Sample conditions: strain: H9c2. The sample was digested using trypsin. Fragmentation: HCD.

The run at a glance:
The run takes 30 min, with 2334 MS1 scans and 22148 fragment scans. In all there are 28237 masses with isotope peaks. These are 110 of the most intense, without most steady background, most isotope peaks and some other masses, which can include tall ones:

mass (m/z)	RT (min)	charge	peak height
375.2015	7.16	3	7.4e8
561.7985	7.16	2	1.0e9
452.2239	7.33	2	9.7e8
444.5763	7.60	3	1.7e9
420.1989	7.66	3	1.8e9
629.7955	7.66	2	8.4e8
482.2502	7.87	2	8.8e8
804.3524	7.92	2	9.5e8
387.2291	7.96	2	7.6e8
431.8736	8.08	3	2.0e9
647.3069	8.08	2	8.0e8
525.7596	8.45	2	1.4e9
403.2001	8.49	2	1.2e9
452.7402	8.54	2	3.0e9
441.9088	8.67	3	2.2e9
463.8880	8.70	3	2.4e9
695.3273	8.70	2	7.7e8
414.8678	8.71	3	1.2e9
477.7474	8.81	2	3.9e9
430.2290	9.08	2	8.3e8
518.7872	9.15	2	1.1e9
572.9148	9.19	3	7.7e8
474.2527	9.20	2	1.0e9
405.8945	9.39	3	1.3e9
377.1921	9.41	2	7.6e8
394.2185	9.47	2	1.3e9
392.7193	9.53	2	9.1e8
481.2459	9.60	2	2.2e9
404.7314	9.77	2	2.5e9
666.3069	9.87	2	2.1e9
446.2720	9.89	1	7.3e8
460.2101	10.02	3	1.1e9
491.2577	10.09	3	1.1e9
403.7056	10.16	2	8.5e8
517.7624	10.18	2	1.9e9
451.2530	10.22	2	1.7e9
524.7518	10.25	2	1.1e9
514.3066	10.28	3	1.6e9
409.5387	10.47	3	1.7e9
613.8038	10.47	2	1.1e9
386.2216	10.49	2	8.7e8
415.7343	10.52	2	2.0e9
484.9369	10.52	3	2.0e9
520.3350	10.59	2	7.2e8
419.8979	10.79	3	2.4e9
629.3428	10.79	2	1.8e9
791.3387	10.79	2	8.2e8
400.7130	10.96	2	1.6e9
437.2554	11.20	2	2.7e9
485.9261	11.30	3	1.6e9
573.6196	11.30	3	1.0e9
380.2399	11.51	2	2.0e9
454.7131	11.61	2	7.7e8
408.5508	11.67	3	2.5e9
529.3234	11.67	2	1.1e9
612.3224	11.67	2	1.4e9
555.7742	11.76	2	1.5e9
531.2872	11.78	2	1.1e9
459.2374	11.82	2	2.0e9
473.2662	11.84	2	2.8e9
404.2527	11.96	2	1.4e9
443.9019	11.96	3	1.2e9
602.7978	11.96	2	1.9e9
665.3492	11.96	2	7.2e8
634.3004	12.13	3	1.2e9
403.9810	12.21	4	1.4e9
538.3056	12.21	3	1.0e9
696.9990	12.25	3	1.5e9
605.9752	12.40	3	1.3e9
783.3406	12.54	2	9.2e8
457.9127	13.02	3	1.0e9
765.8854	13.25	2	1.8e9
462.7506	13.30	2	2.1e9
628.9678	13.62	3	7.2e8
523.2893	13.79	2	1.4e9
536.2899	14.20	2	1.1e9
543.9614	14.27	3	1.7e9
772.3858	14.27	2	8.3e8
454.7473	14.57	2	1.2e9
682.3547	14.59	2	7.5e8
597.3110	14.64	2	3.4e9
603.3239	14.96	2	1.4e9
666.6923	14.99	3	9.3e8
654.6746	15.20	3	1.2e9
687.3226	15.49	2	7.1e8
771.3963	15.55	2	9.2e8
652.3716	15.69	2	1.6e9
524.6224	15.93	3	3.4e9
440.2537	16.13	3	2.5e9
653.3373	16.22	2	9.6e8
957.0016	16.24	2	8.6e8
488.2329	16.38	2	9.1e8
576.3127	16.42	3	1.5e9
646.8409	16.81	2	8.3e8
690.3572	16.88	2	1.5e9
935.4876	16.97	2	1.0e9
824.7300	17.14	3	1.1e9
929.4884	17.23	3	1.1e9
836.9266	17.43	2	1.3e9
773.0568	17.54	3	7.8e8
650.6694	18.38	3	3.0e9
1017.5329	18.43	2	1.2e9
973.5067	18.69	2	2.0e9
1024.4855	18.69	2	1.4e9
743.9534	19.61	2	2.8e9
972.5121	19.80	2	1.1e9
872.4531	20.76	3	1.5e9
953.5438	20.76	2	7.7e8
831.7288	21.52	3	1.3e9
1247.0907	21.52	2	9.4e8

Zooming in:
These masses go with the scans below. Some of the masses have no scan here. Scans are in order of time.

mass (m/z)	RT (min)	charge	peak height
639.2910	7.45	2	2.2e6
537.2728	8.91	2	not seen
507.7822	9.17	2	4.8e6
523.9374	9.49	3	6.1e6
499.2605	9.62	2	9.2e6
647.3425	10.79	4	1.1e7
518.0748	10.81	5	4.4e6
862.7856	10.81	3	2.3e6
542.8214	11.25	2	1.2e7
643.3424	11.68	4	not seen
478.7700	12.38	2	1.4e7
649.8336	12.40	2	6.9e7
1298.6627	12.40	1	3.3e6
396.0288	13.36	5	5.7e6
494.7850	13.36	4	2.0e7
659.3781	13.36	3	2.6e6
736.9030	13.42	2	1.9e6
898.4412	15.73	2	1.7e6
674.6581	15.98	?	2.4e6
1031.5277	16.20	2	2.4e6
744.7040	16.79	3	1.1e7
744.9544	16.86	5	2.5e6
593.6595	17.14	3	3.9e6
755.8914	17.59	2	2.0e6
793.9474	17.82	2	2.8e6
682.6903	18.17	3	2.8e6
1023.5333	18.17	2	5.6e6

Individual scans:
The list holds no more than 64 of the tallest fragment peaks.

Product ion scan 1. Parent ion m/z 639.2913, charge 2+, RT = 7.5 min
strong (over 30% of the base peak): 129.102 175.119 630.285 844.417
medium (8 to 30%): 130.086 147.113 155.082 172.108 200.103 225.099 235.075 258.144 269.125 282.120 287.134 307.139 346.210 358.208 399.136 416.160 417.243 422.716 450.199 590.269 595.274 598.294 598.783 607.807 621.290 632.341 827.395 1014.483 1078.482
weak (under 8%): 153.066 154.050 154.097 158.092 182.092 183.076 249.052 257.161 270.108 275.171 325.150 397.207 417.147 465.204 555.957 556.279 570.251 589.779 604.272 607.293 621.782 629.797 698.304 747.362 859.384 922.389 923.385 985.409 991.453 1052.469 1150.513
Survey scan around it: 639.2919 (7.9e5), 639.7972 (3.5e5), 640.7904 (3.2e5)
Call: QASM(+15.99)PDNTAAQK (very high)
Marked peaks:
| m/z | ion |
|---|---|
| 147.11 | y1 |
| 275.17 | y2 |
| 346.21 | y3 |
| 417.24 | y4 |
| 632.34 | y6 |
| 747.36 | y7 |
| 844.42 | y8 |
| 422.72 | y8²⁺ |
| 991.45 | y9 |
| 1078.48 | y10 |
| 200.10 | b2 |
| 287.13 | b3 |
| 129.10 | y1-H2O |
| 130.09 | y1-NH3 |
| 257.16 | y2-H2O |
| 258.14 | y2-NH3 |
| 827.40 | y8-NH3 |
| 1014.48 | y10-CH4SO |
| 182.09 | b2-H2O |
| 183.08 | b2-NH3 |
| 269.13 | b3-H2O |
| 270.11 | b3-NH3 |
| 416.16 | b4-H2O |
| 417.15 | b4-NH3 |
| 985.41 | b10-H2O |
| 172.11 | a2 |
| 607.29 | precursor-CH4SO²⁺ |
| 630.29 | precursor-H2O²⁺ |
| 235.08 | int SM(+15.99) |
| 570.25 | int PDNTAA |

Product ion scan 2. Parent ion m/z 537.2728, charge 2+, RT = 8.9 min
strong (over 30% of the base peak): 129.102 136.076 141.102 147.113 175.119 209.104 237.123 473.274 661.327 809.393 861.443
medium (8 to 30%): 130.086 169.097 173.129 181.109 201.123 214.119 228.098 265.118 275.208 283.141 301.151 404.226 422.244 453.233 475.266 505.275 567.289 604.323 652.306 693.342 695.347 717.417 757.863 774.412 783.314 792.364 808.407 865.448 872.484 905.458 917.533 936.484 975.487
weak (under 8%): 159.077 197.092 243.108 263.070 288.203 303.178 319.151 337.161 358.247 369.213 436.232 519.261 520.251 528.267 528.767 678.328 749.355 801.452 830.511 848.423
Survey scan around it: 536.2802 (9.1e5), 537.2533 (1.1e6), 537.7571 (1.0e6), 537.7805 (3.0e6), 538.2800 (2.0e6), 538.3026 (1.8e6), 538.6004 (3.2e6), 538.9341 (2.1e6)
Call: HAQVTDM(+15.99)KK (very high)
Marked peaks:
| m/z | ion |
|---|---|
| 147.11 | y1 |
| 275.21 | y2 |
| 422.24 | y3 |
| 865.45 | y7 |
| 936.48 | y8 |
| 209.10 | b2 |
| 337.16 | b3 |
| 436.23 | b4 |
| 652.31 | b6 |
| 129.10 | y1-H2O |
| 130.09 | y1-NH3 |
| 358.25 | y3-CH4SO |
| 473.27 | y4-CH4SO |
| 519.26 | y4-H2O |
| 801.45 | y7-CH4SO |
| 848.42 | y7-NH3 |
| 872.48 | y8-CH4SO |
| 319.15 | b3-H2O |
| 520.25 | b5-NH3 |
| 181.11 | a2 |
| 505.28 | precursor-CH4SO²⁺ |
| 528.27 | precursor-H2O²⁺ |
| 528.77 | precursor-NH3²⁺ |

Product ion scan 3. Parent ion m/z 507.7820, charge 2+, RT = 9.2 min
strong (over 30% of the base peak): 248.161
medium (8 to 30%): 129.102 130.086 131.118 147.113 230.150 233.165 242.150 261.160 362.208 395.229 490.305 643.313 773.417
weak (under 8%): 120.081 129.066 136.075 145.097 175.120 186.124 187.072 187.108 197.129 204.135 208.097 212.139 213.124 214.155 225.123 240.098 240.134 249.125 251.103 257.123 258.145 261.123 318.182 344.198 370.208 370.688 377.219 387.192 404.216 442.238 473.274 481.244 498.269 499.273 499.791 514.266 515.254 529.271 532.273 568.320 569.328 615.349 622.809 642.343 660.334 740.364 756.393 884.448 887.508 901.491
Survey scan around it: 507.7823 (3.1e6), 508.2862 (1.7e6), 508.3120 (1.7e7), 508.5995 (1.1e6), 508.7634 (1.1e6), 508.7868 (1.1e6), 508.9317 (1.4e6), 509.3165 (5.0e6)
Call: LQLQQQEK (very high)
Marked peaks:
| m/z | ion |
|---|---|
| 147.11 | y1 |
| 404.22 | y3 |
| 532.27 | y4 |
| 660.33 | y5 |
| 773.42 | y6 |
| 242.15 | b2 |
| 129.10 | y1-H2O |
| 130.09 | y1-NH3 |
| 258.15 | y2-H2O |
| 387.19 | y3-NH3 |
| 514.27 | y4-H2O |
| 643.31 | y5-NH3 |
| 756.39 | y6-NH3 |
| 884.45 | y7-NH3 |
| 442.24 | y7-H2O²⁺ |
| 225.12 | b2-NH3 |
| 214.16 | a2 |
| 499.27 | precursor-NH3²⁺ |
| 370.21 | int QLQ |
| 498.27 | int QLQQ |

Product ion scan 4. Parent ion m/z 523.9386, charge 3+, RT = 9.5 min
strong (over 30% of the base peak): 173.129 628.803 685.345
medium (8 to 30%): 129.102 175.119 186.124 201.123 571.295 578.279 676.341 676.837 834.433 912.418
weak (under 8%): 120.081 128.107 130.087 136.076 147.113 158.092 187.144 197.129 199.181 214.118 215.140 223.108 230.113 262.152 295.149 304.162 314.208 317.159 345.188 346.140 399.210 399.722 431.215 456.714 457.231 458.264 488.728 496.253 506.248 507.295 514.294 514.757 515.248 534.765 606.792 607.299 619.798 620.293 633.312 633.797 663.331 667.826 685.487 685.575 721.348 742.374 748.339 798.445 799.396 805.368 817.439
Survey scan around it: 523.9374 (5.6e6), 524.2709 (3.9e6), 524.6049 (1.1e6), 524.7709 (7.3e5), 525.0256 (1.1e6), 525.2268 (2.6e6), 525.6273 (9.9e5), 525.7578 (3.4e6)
Call: SLLTSRPEDATHSR (very high)
Marked peaks:
| m/z | ion |
|---|---|
| 175.12 | y1 |
| 262.15 | y2 |
| 399.21 | y3 |
| 571.30 | y5 |
| 912.42 | y8 |
| 456.71 | y8²⁺ |
| 534.77 | y9²⁺ |
| 578.28 | y10²⁺ |
| 628.80 | y11²⁺ |
| 685.35 | y12²⁺ |
| 457.23 | y12³⁺ |
| 201.12 | b2 |
| 314.21 | b3 |
| 158.09 | y1-NH3 |
| 619.80 | y11-H2O²⁺ |
| 620.29 | y11-NH3²⁺ |
| 676.34 | y12-H2O²⁺ |
| 676.84 | y12-NH3²⁺ |
| 173.13 | a2 |
| 187.14 | int LT-CO |
| 197.13 | int LT-H2O |
| 215.14 | int LT |
| 345.19 | int TSR |

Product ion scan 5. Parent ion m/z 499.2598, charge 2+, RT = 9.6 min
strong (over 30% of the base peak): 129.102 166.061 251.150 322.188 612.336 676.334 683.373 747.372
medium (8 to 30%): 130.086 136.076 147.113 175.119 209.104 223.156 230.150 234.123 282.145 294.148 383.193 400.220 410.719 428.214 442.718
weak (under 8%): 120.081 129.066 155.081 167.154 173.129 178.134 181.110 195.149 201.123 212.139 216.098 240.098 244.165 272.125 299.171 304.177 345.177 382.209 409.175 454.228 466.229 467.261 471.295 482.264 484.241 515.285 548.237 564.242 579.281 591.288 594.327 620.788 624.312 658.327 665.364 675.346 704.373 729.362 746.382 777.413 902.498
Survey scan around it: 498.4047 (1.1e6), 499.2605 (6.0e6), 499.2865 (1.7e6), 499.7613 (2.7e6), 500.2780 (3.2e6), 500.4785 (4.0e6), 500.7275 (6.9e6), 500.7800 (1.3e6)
Call: LHAPGLDM(+15.99)K (very high)
Marked peaks:
| m/z | ion |
|---|---|
| 147.11 | y1 |
| 294.15 | y2 |
| 409.18 | y3 |
| 579.28 | y5 |
| 676.33 | y6 |
| 747.37 | y7 |
| 442.72 | y8²⁺ |
| 251.15 | b2 |
| 322.19 | b3 |
| 704.37 | b7 |
| 129.10 | y1-H2O |
| 130.09 | y1-NH3 |
| 230.15 | y2-CH4SO |
| 345.18 | y3-CH4SO |
| 515.29 | y5-CH4SO |
| 612.34 | y6-CH4SO |
| 658.33 | y6-H2O |
| 683.37 | y7-CH4SO |
| 729.36 | y7-H2O |
| 410.72 | y8-CH4SO²⁺ |
| 304.18 | b3-H2O |
| 223.16 | a2 |
| 467.26 | precursor-CH4SO²⁺ |
| 155.08 | int PG |
| 181.11 | int HA-CO |
| 209.10 | int HA |
| 383.19 | int PGLD |

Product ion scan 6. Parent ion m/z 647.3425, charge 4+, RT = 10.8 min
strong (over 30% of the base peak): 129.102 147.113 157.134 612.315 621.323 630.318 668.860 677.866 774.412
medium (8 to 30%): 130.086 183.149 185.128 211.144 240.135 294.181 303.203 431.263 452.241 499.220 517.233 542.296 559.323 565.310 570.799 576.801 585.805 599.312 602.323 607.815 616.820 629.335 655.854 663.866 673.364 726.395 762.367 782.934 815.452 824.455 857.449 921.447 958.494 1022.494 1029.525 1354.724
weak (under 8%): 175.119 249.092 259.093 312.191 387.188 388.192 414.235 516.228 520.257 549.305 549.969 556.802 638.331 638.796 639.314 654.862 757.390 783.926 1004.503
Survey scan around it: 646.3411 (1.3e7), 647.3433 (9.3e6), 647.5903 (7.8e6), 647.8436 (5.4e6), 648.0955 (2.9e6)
Call: ALGSHVIHSTHTLPLTM(+15.99)TNQQGVK (very high)
Marked peaks:
| m/z | ion |
|---|---|
| 147.11 | y1 |
| 303.20 | y3 |
| 431.26 | y4 |
| 559.32 | y5 |
| 673.36 | y6 |
| 774.41 | y7 |
| 921.45 | y8 |
| 1022.49 | y9 |
| 616.82 | y11²⁺ |
| 185.13 | b2 |
| 565.31 | b6 |
| 815.45 | b8 |
| 570.80 | b11²⁺ |
| 621.32 | b12²⁺ |
| 1354.72 | b13 |
| 677.87 | b13²⁺ |
| 452.24 | b13³⁺ |
| 726.40 | b14²⁺ |
| 782.93 | b15²⁺ |
| 129.10 | y1-H2O |
| 130.09 | y1-NH3 |
| 414.24 | y4-NH3 |
| 542.30 | y5-NH3 |
| 757.39 | y7-NH3 |
| 857.45 | y8-CH4SO |
| 958.49 | y9-CH4SO |
| 607.82 | y11-H2O²⁺ |
| 612.32 | b12-H2O²⁺ |
| 668.86 | b13-H2O²⁺ |
| 824.46 | b16-H2O²⁺ |
| 157.13 | a2 |
| 183.15 | int LP-CO |
| 211.14 | int LP |
| 249.09 | int TM(+15.99) |
| 294.18 | int TLP-H2O |
| 312.19 | int TLP |

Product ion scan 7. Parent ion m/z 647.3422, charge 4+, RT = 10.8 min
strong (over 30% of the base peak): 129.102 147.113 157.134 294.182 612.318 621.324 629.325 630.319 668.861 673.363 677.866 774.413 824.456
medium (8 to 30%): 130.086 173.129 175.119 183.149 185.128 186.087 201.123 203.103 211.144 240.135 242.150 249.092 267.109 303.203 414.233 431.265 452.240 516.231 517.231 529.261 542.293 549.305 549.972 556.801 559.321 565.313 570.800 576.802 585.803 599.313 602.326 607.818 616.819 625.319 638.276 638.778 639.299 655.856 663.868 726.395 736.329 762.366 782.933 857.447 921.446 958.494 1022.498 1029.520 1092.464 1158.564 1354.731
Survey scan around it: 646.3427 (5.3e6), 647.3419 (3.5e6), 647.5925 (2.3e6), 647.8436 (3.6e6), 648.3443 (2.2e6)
Same precursor as scan 6 and at about the same time. Shared peaks include scan 6's y3, y4, y5, y6, y7, y8, y9 and y11²⁺.
Call: ALGSHVIHSTHTLPLTM(+15.99)TNQQGVK (very high)
Marked peaks:
| m/z | ion |
|---|---|
| 147.11 | y1 |
| 303.20 | y3 |
| 431.27 | y4 |
| 559.32 | y5 |
| 673.36 | y6 |
| 774.41 | y7 |
| 921.45 | y8 |
| 1022.50 | y9 |
| 616.82 | y11²⁺ |
| 185.13 | b2 |
| 242.15 | b3 |
| 565.31 | b6 |
| 570.80 | b11²⁺ |
| 621.32 | b12²⁺ |
| 1354.73 | b13 |
| 677.87 | b13²⁺ |
| 726.40 | b14²⁺ |
| 782.93 | b15²⁺ |
| 129.10 | y1-H2O |
| 130.09 | y1-NH3 |
| 414.23 | y4-NH3 |
| 542.29 | y5-NH3 |
| 857.45 | y8-CH4SO |
| 958.49 | y9-CH4SO |
| 607.82 | y11-H2O²⁺ |
| 612.32 | b12-H2O²⁺ |
| 668.86 | b13-H2O²⁺ |
| 824.46 | b16-H2O²⁺ |
| 157.13 | a2 |
| 183.15 | int LP-CO |
| 186.09 | int QG |
| 211.14 | int LP |
| 249.09 | int TM(+15.99) |

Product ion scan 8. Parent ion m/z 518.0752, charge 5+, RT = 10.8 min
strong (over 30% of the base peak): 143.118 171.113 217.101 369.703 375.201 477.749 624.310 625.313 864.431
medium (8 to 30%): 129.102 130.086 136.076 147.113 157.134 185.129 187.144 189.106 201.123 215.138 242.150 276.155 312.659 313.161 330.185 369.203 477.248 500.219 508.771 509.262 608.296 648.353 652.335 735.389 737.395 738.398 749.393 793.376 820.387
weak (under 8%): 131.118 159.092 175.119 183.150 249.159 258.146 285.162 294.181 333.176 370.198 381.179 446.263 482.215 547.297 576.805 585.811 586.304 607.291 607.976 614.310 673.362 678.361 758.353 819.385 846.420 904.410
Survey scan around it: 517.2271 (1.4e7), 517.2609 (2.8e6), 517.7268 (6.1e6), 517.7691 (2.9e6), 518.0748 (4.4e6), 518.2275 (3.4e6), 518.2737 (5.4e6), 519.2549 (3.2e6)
The same neutral mass as scan 7, in a different charge state and at about the same time. Recurring here: that scan's b2, b3, y1 and y6.
Call: ALGSHVIHSTHTLPLTM(+15.99)TNQQGVK (low)
Marked peaks:
| m/z | ion |
|---|---|
| 147.11 | y1 |
| 673.36 | y6 |
| 185.13 | b2 |
| 242.15 | b3 |
| 129.10 | y1-H2O |
| 130.09 | y1-NH3 |
| 904.41 | y8-NH3 |
| 608.30 | y11-NH3²⁺ |
| 547.30 | b6-H2O |
| 157.13 | a2 |

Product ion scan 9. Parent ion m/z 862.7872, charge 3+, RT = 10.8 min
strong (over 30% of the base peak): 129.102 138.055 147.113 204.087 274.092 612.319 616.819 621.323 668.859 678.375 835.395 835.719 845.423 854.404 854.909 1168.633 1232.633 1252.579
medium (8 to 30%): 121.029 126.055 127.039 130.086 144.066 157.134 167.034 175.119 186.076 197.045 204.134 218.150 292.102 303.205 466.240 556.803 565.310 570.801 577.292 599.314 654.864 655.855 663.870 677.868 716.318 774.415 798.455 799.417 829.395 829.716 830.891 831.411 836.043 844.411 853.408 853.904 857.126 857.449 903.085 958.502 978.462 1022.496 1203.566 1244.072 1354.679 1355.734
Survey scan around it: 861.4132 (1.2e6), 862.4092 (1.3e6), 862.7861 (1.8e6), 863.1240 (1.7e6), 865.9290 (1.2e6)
Same neutral mass as scan 7, at another charge and at about the same time. Recurring here: scan 7's b11²⁺, b12²⁺, b13²⁺, y1, y3, y7, y9 and y11²⁺.
Call: ALGSHVIHSTHTLPLTM(+15.99)TNQQGVK (high)
Marked peaks:
| m/z | ion |
|---|---|
| 147.11 | y1 |
| 303.21 | y3 |
| 774.42 | y7 |
| 1022.50 | y9 |
| 1232.63 | y11 |
| 616.82 | y11²⁺ |
| 466.24 | b5 |
| 565.31 | b6 |
| 570.80 | b11²⁺ |
| 621.32 | b12²⁺ |
| 677.87 | b13²⁺ |
| 129.10 | y1-H2O |
| 130.09 | y1-NH3 |
| 857.45 | y8-CH4SO |
| 958.50 | y9-CH4SO |
| 1168.63 | y11-CH4SO |
| 612.32 | b12-H2O²⁺ |
| 668.86 | b13-H2O²⁺ |
| 157.13 | a2 |
| 678.38 | b13²⁺ 13C |

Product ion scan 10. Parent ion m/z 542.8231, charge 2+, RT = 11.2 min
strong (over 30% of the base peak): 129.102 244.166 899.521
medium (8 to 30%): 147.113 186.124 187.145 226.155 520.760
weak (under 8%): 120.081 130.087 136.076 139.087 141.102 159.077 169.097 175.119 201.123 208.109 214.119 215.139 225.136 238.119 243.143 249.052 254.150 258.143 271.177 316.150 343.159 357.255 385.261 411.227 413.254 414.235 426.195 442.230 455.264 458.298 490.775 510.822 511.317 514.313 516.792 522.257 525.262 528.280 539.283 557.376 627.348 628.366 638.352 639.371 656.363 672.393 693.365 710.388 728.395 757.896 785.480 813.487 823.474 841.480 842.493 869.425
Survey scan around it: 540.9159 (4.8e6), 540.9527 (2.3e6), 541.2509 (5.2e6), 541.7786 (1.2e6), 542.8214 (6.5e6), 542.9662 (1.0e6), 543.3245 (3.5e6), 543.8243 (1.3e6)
Call: GKGGIDVTLPK (very high)
Marked peaks:
| m/z | ion |
|---|---|
| 147.11 | y1 |
| 244.17 | y2 |
| 458.30 | y4 |
| 672.39 | y6 |
| 785.48 | y7 |
| 842.49 | y8 |
| 899.52 | y9 |
| 514.31 | y10²⁺ |
| 186.12 | b2 |
| 243.14 | b3 |
| 413.25 | b5 |
| 528.28 | b6 |
| 627.35 | b7 |
| 728.40 | b8 |
| 841.48 | b9 |
| 129.10 | y1-H2O |
| 130.09 | y1-NH3 |
| 226.16 | y2-H2O |
| 169.10 | b2-NH3 |
| 225.14 | b3-H2O |
| 710.39 | b8-H2O |
| 823.47 | b9-H2O |
| 813.49 | a9 |
| 187.15 | int TL-CO |
| 201.12 | int VT |
| 215.14 | int TL |
| 316.15 | int DVT |
| 343.16 | int GGID |

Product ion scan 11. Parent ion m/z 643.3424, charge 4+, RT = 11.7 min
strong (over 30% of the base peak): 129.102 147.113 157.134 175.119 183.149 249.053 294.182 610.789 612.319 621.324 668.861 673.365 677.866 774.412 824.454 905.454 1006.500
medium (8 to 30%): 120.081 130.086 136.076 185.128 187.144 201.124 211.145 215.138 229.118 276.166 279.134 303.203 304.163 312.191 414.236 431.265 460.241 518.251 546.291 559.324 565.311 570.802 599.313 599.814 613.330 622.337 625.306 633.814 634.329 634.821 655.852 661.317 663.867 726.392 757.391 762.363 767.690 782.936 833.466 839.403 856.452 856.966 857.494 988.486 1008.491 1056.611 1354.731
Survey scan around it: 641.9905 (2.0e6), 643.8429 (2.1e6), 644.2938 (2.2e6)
Relative to scan 7, this peptide measures about 16.00 Da lighter. Shared peaks include scan 7's b14²⁺, b15²⁺, y1, y3, y4, y5, y6 and y7. Moved by the same mass: scan 7's y8 to 905.45, y9 to 1006.50.
Call: ALGSHVIHSTHTLPLTMTNQQGVK (very high)
Marked peaks:
| m/z | ion |
|---|---|
| 147.11 | y1 |
| 303.20 | y3 |
| 431.27 | y4 |
| 559.32 | y5 |
| 673.37 | y6 |
| 774.41 | y7 |
| 905.45 | y8 |
| 1006.50 | y9 |
| 185.13 | b2 |
| 565.31 | b6 |
| 570.80 | b11²⁺ |
| 621.32 | b12²⁺ |
| 1354.73 | b13 |
| 677.87 | b13²⁺ |
| 726.39 | b14²⁺ |
| 782.94 | b15²⁺ |
| 833.47 | b16²⁺ |
| 129.10 | y1-H2O |
| 130.09 | y1-NH3 |
| 414.24 | y4-NH3 |
| 757.39 | y7-NH3 |
| 988.49 | y9-H2O |
| 599.81 | y11-H2O²⁺ |
| 612.32 | b12-H2O²⁺ |
| 668.86 | b13-H2O²⁺ |
| 824.45 | b16-H2O²⁺ |
| 157.13 | a2 |
| 183.15 | int LP-CO |
| 187.14 | int TL-CO |
| 211.15 | int LP |
| 215.14 | int TL |
| 294.18 | int TLP-H2O |
| 312.19 | int TLP |

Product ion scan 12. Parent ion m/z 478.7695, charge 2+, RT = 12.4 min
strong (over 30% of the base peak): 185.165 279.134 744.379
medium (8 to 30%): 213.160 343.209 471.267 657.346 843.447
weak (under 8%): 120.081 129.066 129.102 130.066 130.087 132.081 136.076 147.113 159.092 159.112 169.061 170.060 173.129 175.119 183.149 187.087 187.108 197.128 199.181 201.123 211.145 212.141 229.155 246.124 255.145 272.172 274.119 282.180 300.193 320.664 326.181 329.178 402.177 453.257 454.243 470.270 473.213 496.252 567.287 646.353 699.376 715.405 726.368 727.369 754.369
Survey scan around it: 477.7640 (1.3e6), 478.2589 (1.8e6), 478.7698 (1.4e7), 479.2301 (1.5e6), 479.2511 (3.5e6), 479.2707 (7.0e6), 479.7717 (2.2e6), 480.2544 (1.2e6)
Call: LVSWQAPR (very high)
Marked peaks:
| m/z | ion |
|---|---|
| 175.12 | y1 |
| 272.17 | y2 |
| 343.21 | y3 |
| 471.27 | y4 |
| 657.35 | y5 |
| 329.18 | y5²⁺ |
| 744.38 | y6 |
| 843.45 | y7 |
| 213.16 | b2 |
| 300.19 | b3 |
| 255.15 | y2-NH3 |
| 326.18 | y3-NH3 |
| 453.26 | y4-H2O |
| 454.24 | y4-NH3 |
| 320.66 | y5-NH3²⁺ |
| 726.37 | y6-H2O |
| 282.18 | b3-H2O |
| 185.17 | a2 |
| 159.11 | int VS-CO |
| 187.11 | int VS |
| 246.12 | int SW-CO |
| 274.12 | int SW |
| 402.18 | int SWQ |
| 473.21 | int SWQA |
| 159.09 | W immonium |

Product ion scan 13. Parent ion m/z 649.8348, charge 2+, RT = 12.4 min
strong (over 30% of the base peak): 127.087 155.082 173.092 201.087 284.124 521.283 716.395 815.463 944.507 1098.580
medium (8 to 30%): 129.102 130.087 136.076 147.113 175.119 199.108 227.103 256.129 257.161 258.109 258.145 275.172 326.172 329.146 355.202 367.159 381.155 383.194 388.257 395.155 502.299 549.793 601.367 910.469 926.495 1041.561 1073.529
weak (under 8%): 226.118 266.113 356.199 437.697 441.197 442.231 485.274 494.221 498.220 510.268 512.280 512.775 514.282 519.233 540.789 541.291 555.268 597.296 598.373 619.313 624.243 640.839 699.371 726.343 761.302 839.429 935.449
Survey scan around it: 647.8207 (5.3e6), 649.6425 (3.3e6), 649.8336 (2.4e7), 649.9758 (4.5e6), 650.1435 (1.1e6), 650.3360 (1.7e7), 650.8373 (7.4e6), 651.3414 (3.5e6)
Call: AEGPEVDVNLQK (very high)
Marked peaks:
| m/z | ion |
|---|---|
| 147.11 | y1 |
| 275.17 | y2 |
| 388.26 | y3 |
| 502.30 | y4 |
| 601.37 | y5 |
| 716.40 | y6 |
| 815.46 | y7 |
| 944.51 | y8 |
| 1041.56 | y9 |
| 521.28 | y9²⁺ |
| 1098.58 | y10 |
| 549.79 | y10²⁺ |
| 201.09 | b2 |
| 258.11 | b3 |
| 129.10 | y1-H2O |
| 130.09 | y1-NH3 |
| 257.16 | y2-H2O |
| 258.15 | y2-NH3 |
| 485.27 | y4-NH3 |
| 699.37 | y6-NH3 |
| 926.50 | y8-H2O |
| 512.28 | y9-H2O²⁺ |
| 512.78 | y9-NH3²⁺ |
| 540.79 | y10-H2O²⁺ |
| 173.09 | a2 |
| 127.09 | int GP-CO |
| 155.08 | int GP |
| 199.11 | int PE-CO |
| 227.10 | int PE |
| 266.11 | int EGP-H2O |
| 284.12 | int EGP |
| 326.17 | int PEV |
| 329.15 | int DVN |
| 383.19 | int GPEV |
| 441.20 | int PEVD |
| 442.23 | int DVNL |
| 541.29 | y10-H2O²⁺ 13C |

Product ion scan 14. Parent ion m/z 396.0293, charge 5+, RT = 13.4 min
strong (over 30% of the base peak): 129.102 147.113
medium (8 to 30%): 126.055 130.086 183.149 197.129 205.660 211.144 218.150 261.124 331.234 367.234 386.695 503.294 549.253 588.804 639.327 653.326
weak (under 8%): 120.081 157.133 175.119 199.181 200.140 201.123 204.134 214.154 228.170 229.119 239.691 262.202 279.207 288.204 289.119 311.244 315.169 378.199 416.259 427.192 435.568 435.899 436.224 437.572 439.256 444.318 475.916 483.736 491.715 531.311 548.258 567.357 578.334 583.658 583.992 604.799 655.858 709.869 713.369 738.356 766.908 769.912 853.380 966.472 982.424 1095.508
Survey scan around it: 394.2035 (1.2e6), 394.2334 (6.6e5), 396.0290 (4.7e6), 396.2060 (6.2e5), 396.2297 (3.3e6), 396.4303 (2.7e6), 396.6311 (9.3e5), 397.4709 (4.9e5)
Call: VKPLLN(+0.98)SIRHEDELLAK (very high)
Marked peaks:
| m/z | ion |
|---|---|
| 147.11 | y1 |
| 218.15 | y2 |
| 331.23 | y3 |
| 444.32 | y4 |
| 655.86 | y11²⁺ |
| 437.57 | y11³⁺ |
| 713.37 | y12²⁺ |
| 475.92 | y12³⁺ |
| 769.91 | y13²⁺ |
| 583.66 | y15³⁺ |
| 228.17 | b2 |
| 766.91 | b13²⁺ |
| 129.10 | y1-H2O |
| 130.09 | y1-NH3 |
| 200.14 | y2-H2O |
| 201.12 | y2-NH3 |
| 211.14 | b2-NH3 |
| 439.26 | int PLLN(+0.98) |
| 583.99 | y15³⁺ 13C |

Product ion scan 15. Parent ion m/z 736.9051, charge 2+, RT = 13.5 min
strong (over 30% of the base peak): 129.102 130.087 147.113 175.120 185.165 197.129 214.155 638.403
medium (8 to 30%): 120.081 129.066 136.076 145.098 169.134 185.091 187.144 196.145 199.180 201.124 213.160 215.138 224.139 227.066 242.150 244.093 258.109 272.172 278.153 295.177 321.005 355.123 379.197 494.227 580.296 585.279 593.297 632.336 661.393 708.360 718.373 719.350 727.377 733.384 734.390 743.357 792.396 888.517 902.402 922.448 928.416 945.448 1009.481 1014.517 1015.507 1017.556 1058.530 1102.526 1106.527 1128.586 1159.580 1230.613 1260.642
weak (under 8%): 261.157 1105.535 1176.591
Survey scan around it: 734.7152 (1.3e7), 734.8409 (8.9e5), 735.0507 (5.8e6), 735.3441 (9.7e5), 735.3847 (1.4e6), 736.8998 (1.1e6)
Call: VLDQENLSSAAVVK (high)
Marked peaks:
| m/z | ion |
|---|---|
| 147.11 | y1 |
| 661.39 | y7 |
| 888.52 | y9 |
| 1017.56 | y10 |
| 1260.64 | y12 |
| 213.16 | b2 |
| 129.10 | y1-H2O |
| 130.09 | y1-NH3 |
| 1128.59 | y11-NH3 |
| 185.17 | a2 |

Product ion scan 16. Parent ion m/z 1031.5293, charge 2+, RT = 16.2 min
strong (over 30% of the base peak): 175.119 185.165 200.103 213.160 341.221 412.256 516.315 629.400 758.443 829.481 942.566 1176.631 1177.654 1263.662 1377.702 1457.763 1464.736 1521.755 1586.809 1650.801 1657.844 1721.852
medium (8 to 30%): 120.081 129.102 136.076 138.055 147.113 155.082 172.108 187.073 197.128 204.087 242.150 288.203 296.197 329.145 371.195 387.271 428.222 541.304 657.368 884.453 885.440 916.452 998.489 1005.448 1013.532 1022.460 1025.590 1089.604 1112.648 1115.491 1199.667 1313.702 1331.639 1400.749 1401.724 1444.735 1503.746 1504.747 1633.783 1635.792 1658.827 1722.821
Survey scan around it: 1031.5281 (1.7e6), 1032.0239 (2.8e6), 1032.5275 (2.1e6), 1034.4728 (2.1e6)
Call: VIQAEGSNSSM(+15.99)LAEIEVLR (very high)
Marked peaks:
| m/z | ion |
|---|---|
| 175.12 | y1 |
| 288.20 | y2 |
| 387.27 | y3 |
| 516.32 | y4 |
| 629.40 | y5 |
| 758.44 | y6 |
| 829.48 | y7 |
| 942.57 | y8 |
| 1089.60 | y9 |
| 1176.63 | y10 |
| 1263.66 | y11 |
| 1377.70 | y12 |
| 1464.74 | y13 |
| 1521.76 | y14 |
| 1650.80 | y15 |
| 1721.85 | y16 |
| 213.16 | b2 |
| 341.22 | b3 |
| 412.26 | b4 |
| 541.30 | b5 |
| 1199.67 | y11-CH4SO |
| 1313.70 | y12-CH4SO |
| 1400.75 | y13-CH4SO |
| 1457.76 | y14-CH4SO |
| 1503.75 | y14-H2O |
| 1504.75 | y14-NH3 |
| 1586.81 | y15-CH4SO |
| 1633.78 | y15-NH3 |
| 1657.84 | y16-CH4SO |
| 916.45 | y17-H2O²⁺ |
| 185.17 | a2 |
| 172.11 | int QA-CO |
| 187.07 | int EG |
| 200.10 | int QA |
| 242.15 | int IQ |
| 329.15 | int QAE |

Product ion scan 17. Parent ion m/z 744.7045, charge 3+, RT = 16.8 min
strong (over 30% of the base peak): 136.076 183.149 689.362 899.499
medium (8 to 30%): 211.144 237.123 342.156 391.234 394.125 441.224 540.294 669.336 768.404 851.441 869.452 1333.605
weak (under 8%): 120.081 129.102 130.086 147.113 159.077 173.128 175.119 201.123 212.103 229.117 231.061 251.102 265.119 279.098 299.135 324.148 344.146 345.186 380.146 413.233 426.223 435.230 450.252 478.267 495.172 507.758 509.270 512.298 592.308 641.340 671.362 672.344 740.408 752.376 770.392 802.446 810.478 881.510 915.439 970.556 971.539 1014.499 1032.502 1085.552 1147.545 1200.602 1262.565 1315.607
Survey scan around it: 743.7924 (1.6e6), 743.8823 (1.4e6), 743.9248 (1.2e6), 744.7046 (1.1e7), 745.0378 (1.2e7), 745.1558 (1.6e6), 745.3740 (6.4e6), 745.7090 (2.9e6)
Call: GFHVVEVTYDDAPIPNSPFK (very high)
Marked peaks:
| m/z | ion |
|---|---|
| 147.11 | y1 |
| 391.23 | y3 |
| 478.27 | y4 |
| 592.31 | y5 |
| 689.36 | y6 |
| 345.19 | y6²⁺ |
| 802.45 | y7 |
| 899.50 | y8 |
| 450.25 | y8²⁺ |
| 1085.55 | y10 |
| 1200.60 | y11 |
| 1014.50 | y18²⁺ |
| 342.16 | b3 |
| 441.22 | b4 |
| 540.29 | b5 |
| 669.34 | b6 |
| 768.40 | b7 |
| 869.45 | b8 |
| 435.23 | b8²⁺ |
| 1147.55 | b10 |
| 1262.57 | b11 |
| 1333.61 | b12 |
| 129.10 | y1-H2O |
| 130.09 | y1-NH3 |
| 324.15 | b3-H2O |
| 851.44 | b8-H2O |
| 426.22 | b8-H2O²⁺ |
| 507.76 | b9-H2O²⁺ |
| 1315.61 | b12-H2O |
| 413.23 | a4 |
| 512.30 | a5 |
| 641.34 | a6 |
| 740.41 | a7 |
| 173.13 | int VT-CO |
| 183.15 | int PI-CO |
| 201.12 | int VT |
| 211.14 | int PI |
| 212.10 | int PN |
| 229.12 | int VE |
| 231.06 | int DD |
| 237.12 | int TY-CO |
| 251.10 | int YD-CO |
| 265.12 | int TY |
| 279.10 | int YD |
| 299.14 | int PNS |
| 380.15 | int TYD |
| 394.13 | int YDD |
| 495.17 | int TYDD |
| 509.27 | int PIPNS |
| 120.08 | F immonium |
| 136.08 | Y immonium |

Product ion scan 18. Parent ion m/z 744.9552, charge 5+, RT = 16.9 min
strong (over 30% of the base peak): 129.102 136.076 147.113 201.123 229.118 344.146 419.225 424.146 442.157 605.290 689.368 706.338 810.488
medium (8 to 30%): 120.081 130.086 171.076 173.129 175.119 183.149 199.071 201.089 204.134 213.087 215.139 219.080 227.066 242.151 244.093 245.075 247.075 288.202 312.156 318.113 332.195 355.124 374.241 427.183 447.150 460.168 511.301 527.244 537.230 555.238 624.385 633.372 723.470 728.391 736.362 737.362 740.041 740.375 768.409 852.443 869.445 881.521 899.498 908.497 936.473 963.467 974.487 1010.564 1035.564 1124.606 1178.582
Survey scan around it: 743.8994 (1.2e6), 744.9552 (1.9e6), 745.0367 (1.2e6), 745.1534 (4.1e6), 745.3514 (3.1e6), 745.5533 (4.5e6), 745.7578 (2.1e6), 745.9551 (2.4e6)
Call: not identified

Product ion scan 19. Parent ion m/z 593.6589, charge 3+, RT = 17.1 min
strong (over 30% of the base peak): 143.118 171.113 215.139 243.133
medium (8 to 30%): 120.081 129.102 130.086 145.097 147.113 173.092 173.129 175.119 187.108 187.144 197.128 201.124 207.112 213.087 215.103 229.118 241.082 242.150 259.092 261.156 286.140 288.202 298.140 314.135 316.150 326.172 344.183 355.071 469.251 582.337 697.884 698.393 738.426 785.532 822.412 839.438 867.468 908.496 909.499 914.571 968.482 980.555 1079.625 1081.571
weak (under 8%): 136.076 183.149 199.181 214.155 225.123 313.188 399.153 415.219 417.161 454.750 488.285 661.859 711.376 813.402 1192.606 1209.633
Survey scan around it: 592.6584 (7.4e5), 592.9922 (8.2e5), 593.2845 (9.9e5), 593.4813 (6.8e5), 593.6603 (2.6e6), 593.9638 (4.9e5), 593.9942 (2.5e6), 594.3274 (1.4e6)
Call: LETLLQLEQELGHQK (very high)
Marked peaks:
| m/z | ion |
|---|---|
| 147.11 | y1 |
| 469.25 | y4 |
| 582.34 | y5 |
| 711.38 | y6 |
| 839.44 | y7 |
| 968.48 | y8 |
| 1081.57 | y9 |
| 1209.63 | y10 |
| 661.86 | y11²⁺ |
| 243.13 | b2 |
| 344.18 | b3 |
| 129.10 | y1-H2O |
| 130.09 | y1-NH3 |
| 822.41 | y7-NH3 |
| 1192.61 | y10-NH3 |
| 225.12 | b2-H2O |
| 326.17 | b3-H2O |
| 215.14 | a2 |

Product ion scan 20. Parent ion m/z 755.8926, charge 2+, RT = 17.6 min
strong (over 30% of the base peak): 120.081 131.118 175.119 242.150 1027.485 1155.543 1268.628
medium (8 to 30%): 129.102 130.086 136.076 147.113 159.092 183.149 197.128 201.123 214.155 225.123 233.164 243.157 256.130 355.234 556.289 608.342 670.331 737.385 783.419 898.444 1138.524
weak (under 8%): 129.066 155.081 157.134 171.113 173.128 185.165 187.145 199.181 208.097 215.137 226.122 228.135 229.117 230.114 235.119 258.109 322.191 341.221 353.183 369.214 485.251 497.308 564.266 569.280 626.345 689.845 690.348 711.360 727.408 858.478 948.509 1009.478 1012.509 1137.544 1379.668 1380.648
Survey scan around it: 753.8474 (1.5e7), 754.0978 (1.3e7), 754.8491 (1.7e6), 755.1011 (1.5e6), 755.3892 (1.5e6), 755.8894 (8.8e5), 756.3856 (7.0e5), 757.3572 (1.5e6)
Call: IQLQEDINAYFR as its M+1 isotope (very high)
Marked peaks:
| m/z | ion |
|---|---|
| 175.12 | y1 |
| 322.19 | y2 |
| 485.25 | y3 |
| 556.29 | y4 |
| 670.33 | y5 |
| 783.42 | y6 |
| 898.44 | y7 |
| 1027.49 | y8 |
| 1155.54 | y9 |
| 1268.63 | y10 |
| 242.15 | b2 |
| 355.23 | b3 |
| 1009.48 | y8-H2O |
| 1137.54 | y9-H2O |
| 1138.52 | y9-NH3 |
| 1379.67 | y11-NH3 |
| 689.85 | y11-H2O²⁺ |
| 225.12 | b2-NH3 |
| 214.16 | a2 |
| 201.12 | int DI-CO |
| 228.14 | int IN |
| 229.12 | int DI |
| 230.11 | int QE-CO |
| 258.11 | int QE |
| 120.08 | F immonium |
| 136.08 | Y immonium |
| 690.35 | y11-H2O²⁺ 13C |

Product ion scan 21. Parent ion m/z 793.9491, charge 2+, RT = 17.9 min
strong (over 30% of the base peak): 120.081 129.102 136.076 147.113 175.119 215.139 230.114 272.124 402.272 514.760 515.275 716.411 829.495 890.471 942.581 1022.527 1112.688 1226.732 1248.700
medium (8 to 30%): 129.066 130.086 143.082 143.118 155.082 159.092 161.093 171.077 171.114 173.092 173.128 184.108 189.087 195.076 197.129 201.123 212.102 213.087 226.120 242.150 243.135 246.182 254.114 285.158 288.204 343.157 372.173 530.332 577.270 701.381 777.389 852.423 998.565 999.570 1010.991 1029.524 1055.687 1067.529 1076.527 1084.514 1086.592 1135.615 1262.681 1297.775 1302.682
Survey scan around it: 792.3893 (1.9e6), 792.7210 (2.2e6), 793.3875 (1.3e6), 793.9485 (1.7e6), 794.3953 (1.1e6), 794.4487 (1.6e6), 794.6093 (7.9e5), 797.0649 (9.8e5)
Call: TSTANGLLLWQGVVK (very high)
Marked peaks:
| m/z | ion |
|---|---|
| 147.11 | y1 |
| 246.18 | y2 |
| 402.27 | y4 |
| 530.33 | y5 |
| 716.41 | y6 |
| 829.50 | y7 |
| 942.58 | y8 |
| 1112.69 | y10 |
| 1226.73 | y11 |
| 1297.78 | y12 |
| 189.09 | b2 |
| 129.10 | y1-H2O |
| 130.09 | y1-NH3 |
| 171.08 | b2-H2O |
| 272.12 | b3-H2O |
| 161.09 | a2 |
| 285.16 | int NGL |
| 159.09 | W immonium |

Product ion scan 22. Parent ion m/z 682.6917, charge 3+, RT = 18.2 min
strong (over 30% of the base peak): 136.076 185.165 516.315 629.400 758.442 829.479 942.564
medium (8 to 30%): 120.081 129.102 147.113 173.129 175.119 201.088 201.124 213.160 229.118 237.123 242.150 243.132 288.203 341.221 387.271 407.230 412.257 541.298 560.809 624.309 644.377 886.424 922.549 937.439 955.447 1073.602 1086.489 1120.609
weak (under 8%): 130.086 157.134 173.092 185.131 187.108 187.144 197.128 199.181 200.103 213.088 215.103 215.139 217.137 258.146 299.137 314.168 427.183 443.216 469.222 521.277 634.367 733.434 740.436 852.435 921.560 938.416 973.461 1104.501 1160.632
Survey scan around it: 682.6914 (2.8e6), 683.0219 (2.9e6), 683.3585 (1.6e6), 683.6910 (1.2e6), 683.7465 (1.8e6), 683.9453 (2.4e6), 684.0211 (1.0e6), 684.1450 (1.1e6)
Against scan 16, the neutral mass is about 15.99 Da lighter. Recurring here: that scan's y1, y2, y3, y4, y5, y6, y7 and y8. Shifted by that mass: that scan's y9 to 1073.60, y10 to 1160.63.
Call: VIQAEGSNSSMLAEIEVLR (very high)
Marked peaks:
| m/z | ion |
|---|---|
| 175.12 | y1 |
| 288.20 | y2 |
| 387.27 | y3 |
| 516.32 | y4 |
| 629.40 | y5 |
| 758.44 | y6 |
| 829.48 | y7 |
| 942.56 | y8 |
| 1073.60 | y9 |
| 1160.63 | y10 |
| 213.16 | b2 |
| 341.22 | b3 |
| 412.26 | b4 |
| 541.30 | b5 |
| 886.42 | b9 |
| 973.46 | b10 |
| 1104.50 | b11 |
| 740.44 | y6-H2O |
| 955.45 | b10-H2O |
| 1086.49 | b11-H2O |
| 185.17 | a2 |
| 173.09 | int AE-CO |
| 200.10 | int QA |
| 201.09 | int AE |
| 201.12 | int EV-CO |
| 215.14 | int EI-CO |
| 229.12 | int EV |
| 242.15 | int IQ |
| 243.13 | int EI |
| 443.22 | int AEIE |

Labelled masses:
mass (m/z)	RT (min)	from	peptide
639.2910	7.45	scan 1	QASM(+15.99)PDNTAAQK
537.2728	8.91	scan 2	HAQVTDM(+15.99)KK
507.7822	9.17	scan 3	LQLQQQEK
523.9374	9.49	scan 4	SLLTSRPEDATHSR
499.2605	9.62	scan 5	LHAPGLDM(+15.99)K
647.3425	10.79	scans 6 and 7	ALGSHVIHSTHTLPLTM(+15.99)TNQQGVK
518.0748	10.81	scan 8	ALGSHVIHSTHTLPLTM(+15.99)TNQQGVK (uncertain)
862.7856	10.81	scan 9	ALGSHVIHSTHTLPLTM(+15.99)TNQQGVK
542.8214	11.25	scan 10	GKGGIDVTLPK
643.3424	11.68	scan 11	ALGSHVIHSTHTLPLTMTNQQGVK
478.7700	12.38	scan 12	LVSWQAPR
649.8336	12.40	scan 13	AEGPEVDVNLQK
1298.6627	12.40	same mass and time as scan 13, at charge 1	AEGPEVDVNLQK
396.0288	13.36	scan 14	VKPLLN(+0.98)SIRHEDELLAK
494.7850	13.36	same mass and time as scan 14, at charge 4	VKPLLN(+0.98)SIRHEDELLAK
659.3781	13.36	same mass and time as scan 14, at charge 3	VKPLLN(+0.98)SIRHEDELLAK
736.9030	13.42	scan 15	VLDQENLSSAAVVK
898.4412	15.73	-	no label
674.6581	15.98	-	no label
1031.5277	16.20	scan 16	VIQAEGSNSSM(+15.99)LAEIEVLR
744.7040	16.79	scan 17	GFHVVEVTYDDAPIPNSPFK
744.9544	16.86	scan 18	no label
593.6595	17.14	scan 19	LETLLQLEQELGHQK
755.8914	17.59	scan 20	IQLQEDINAYFR as its M+1 isotope
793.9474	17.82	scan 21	TSTANGLLLWQGVVK
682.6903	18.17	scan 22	VIQAEGSNSSMLAEIEVLR
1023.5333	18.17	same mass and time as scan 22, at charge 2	VIQAEGSNSSMLAEIEVLR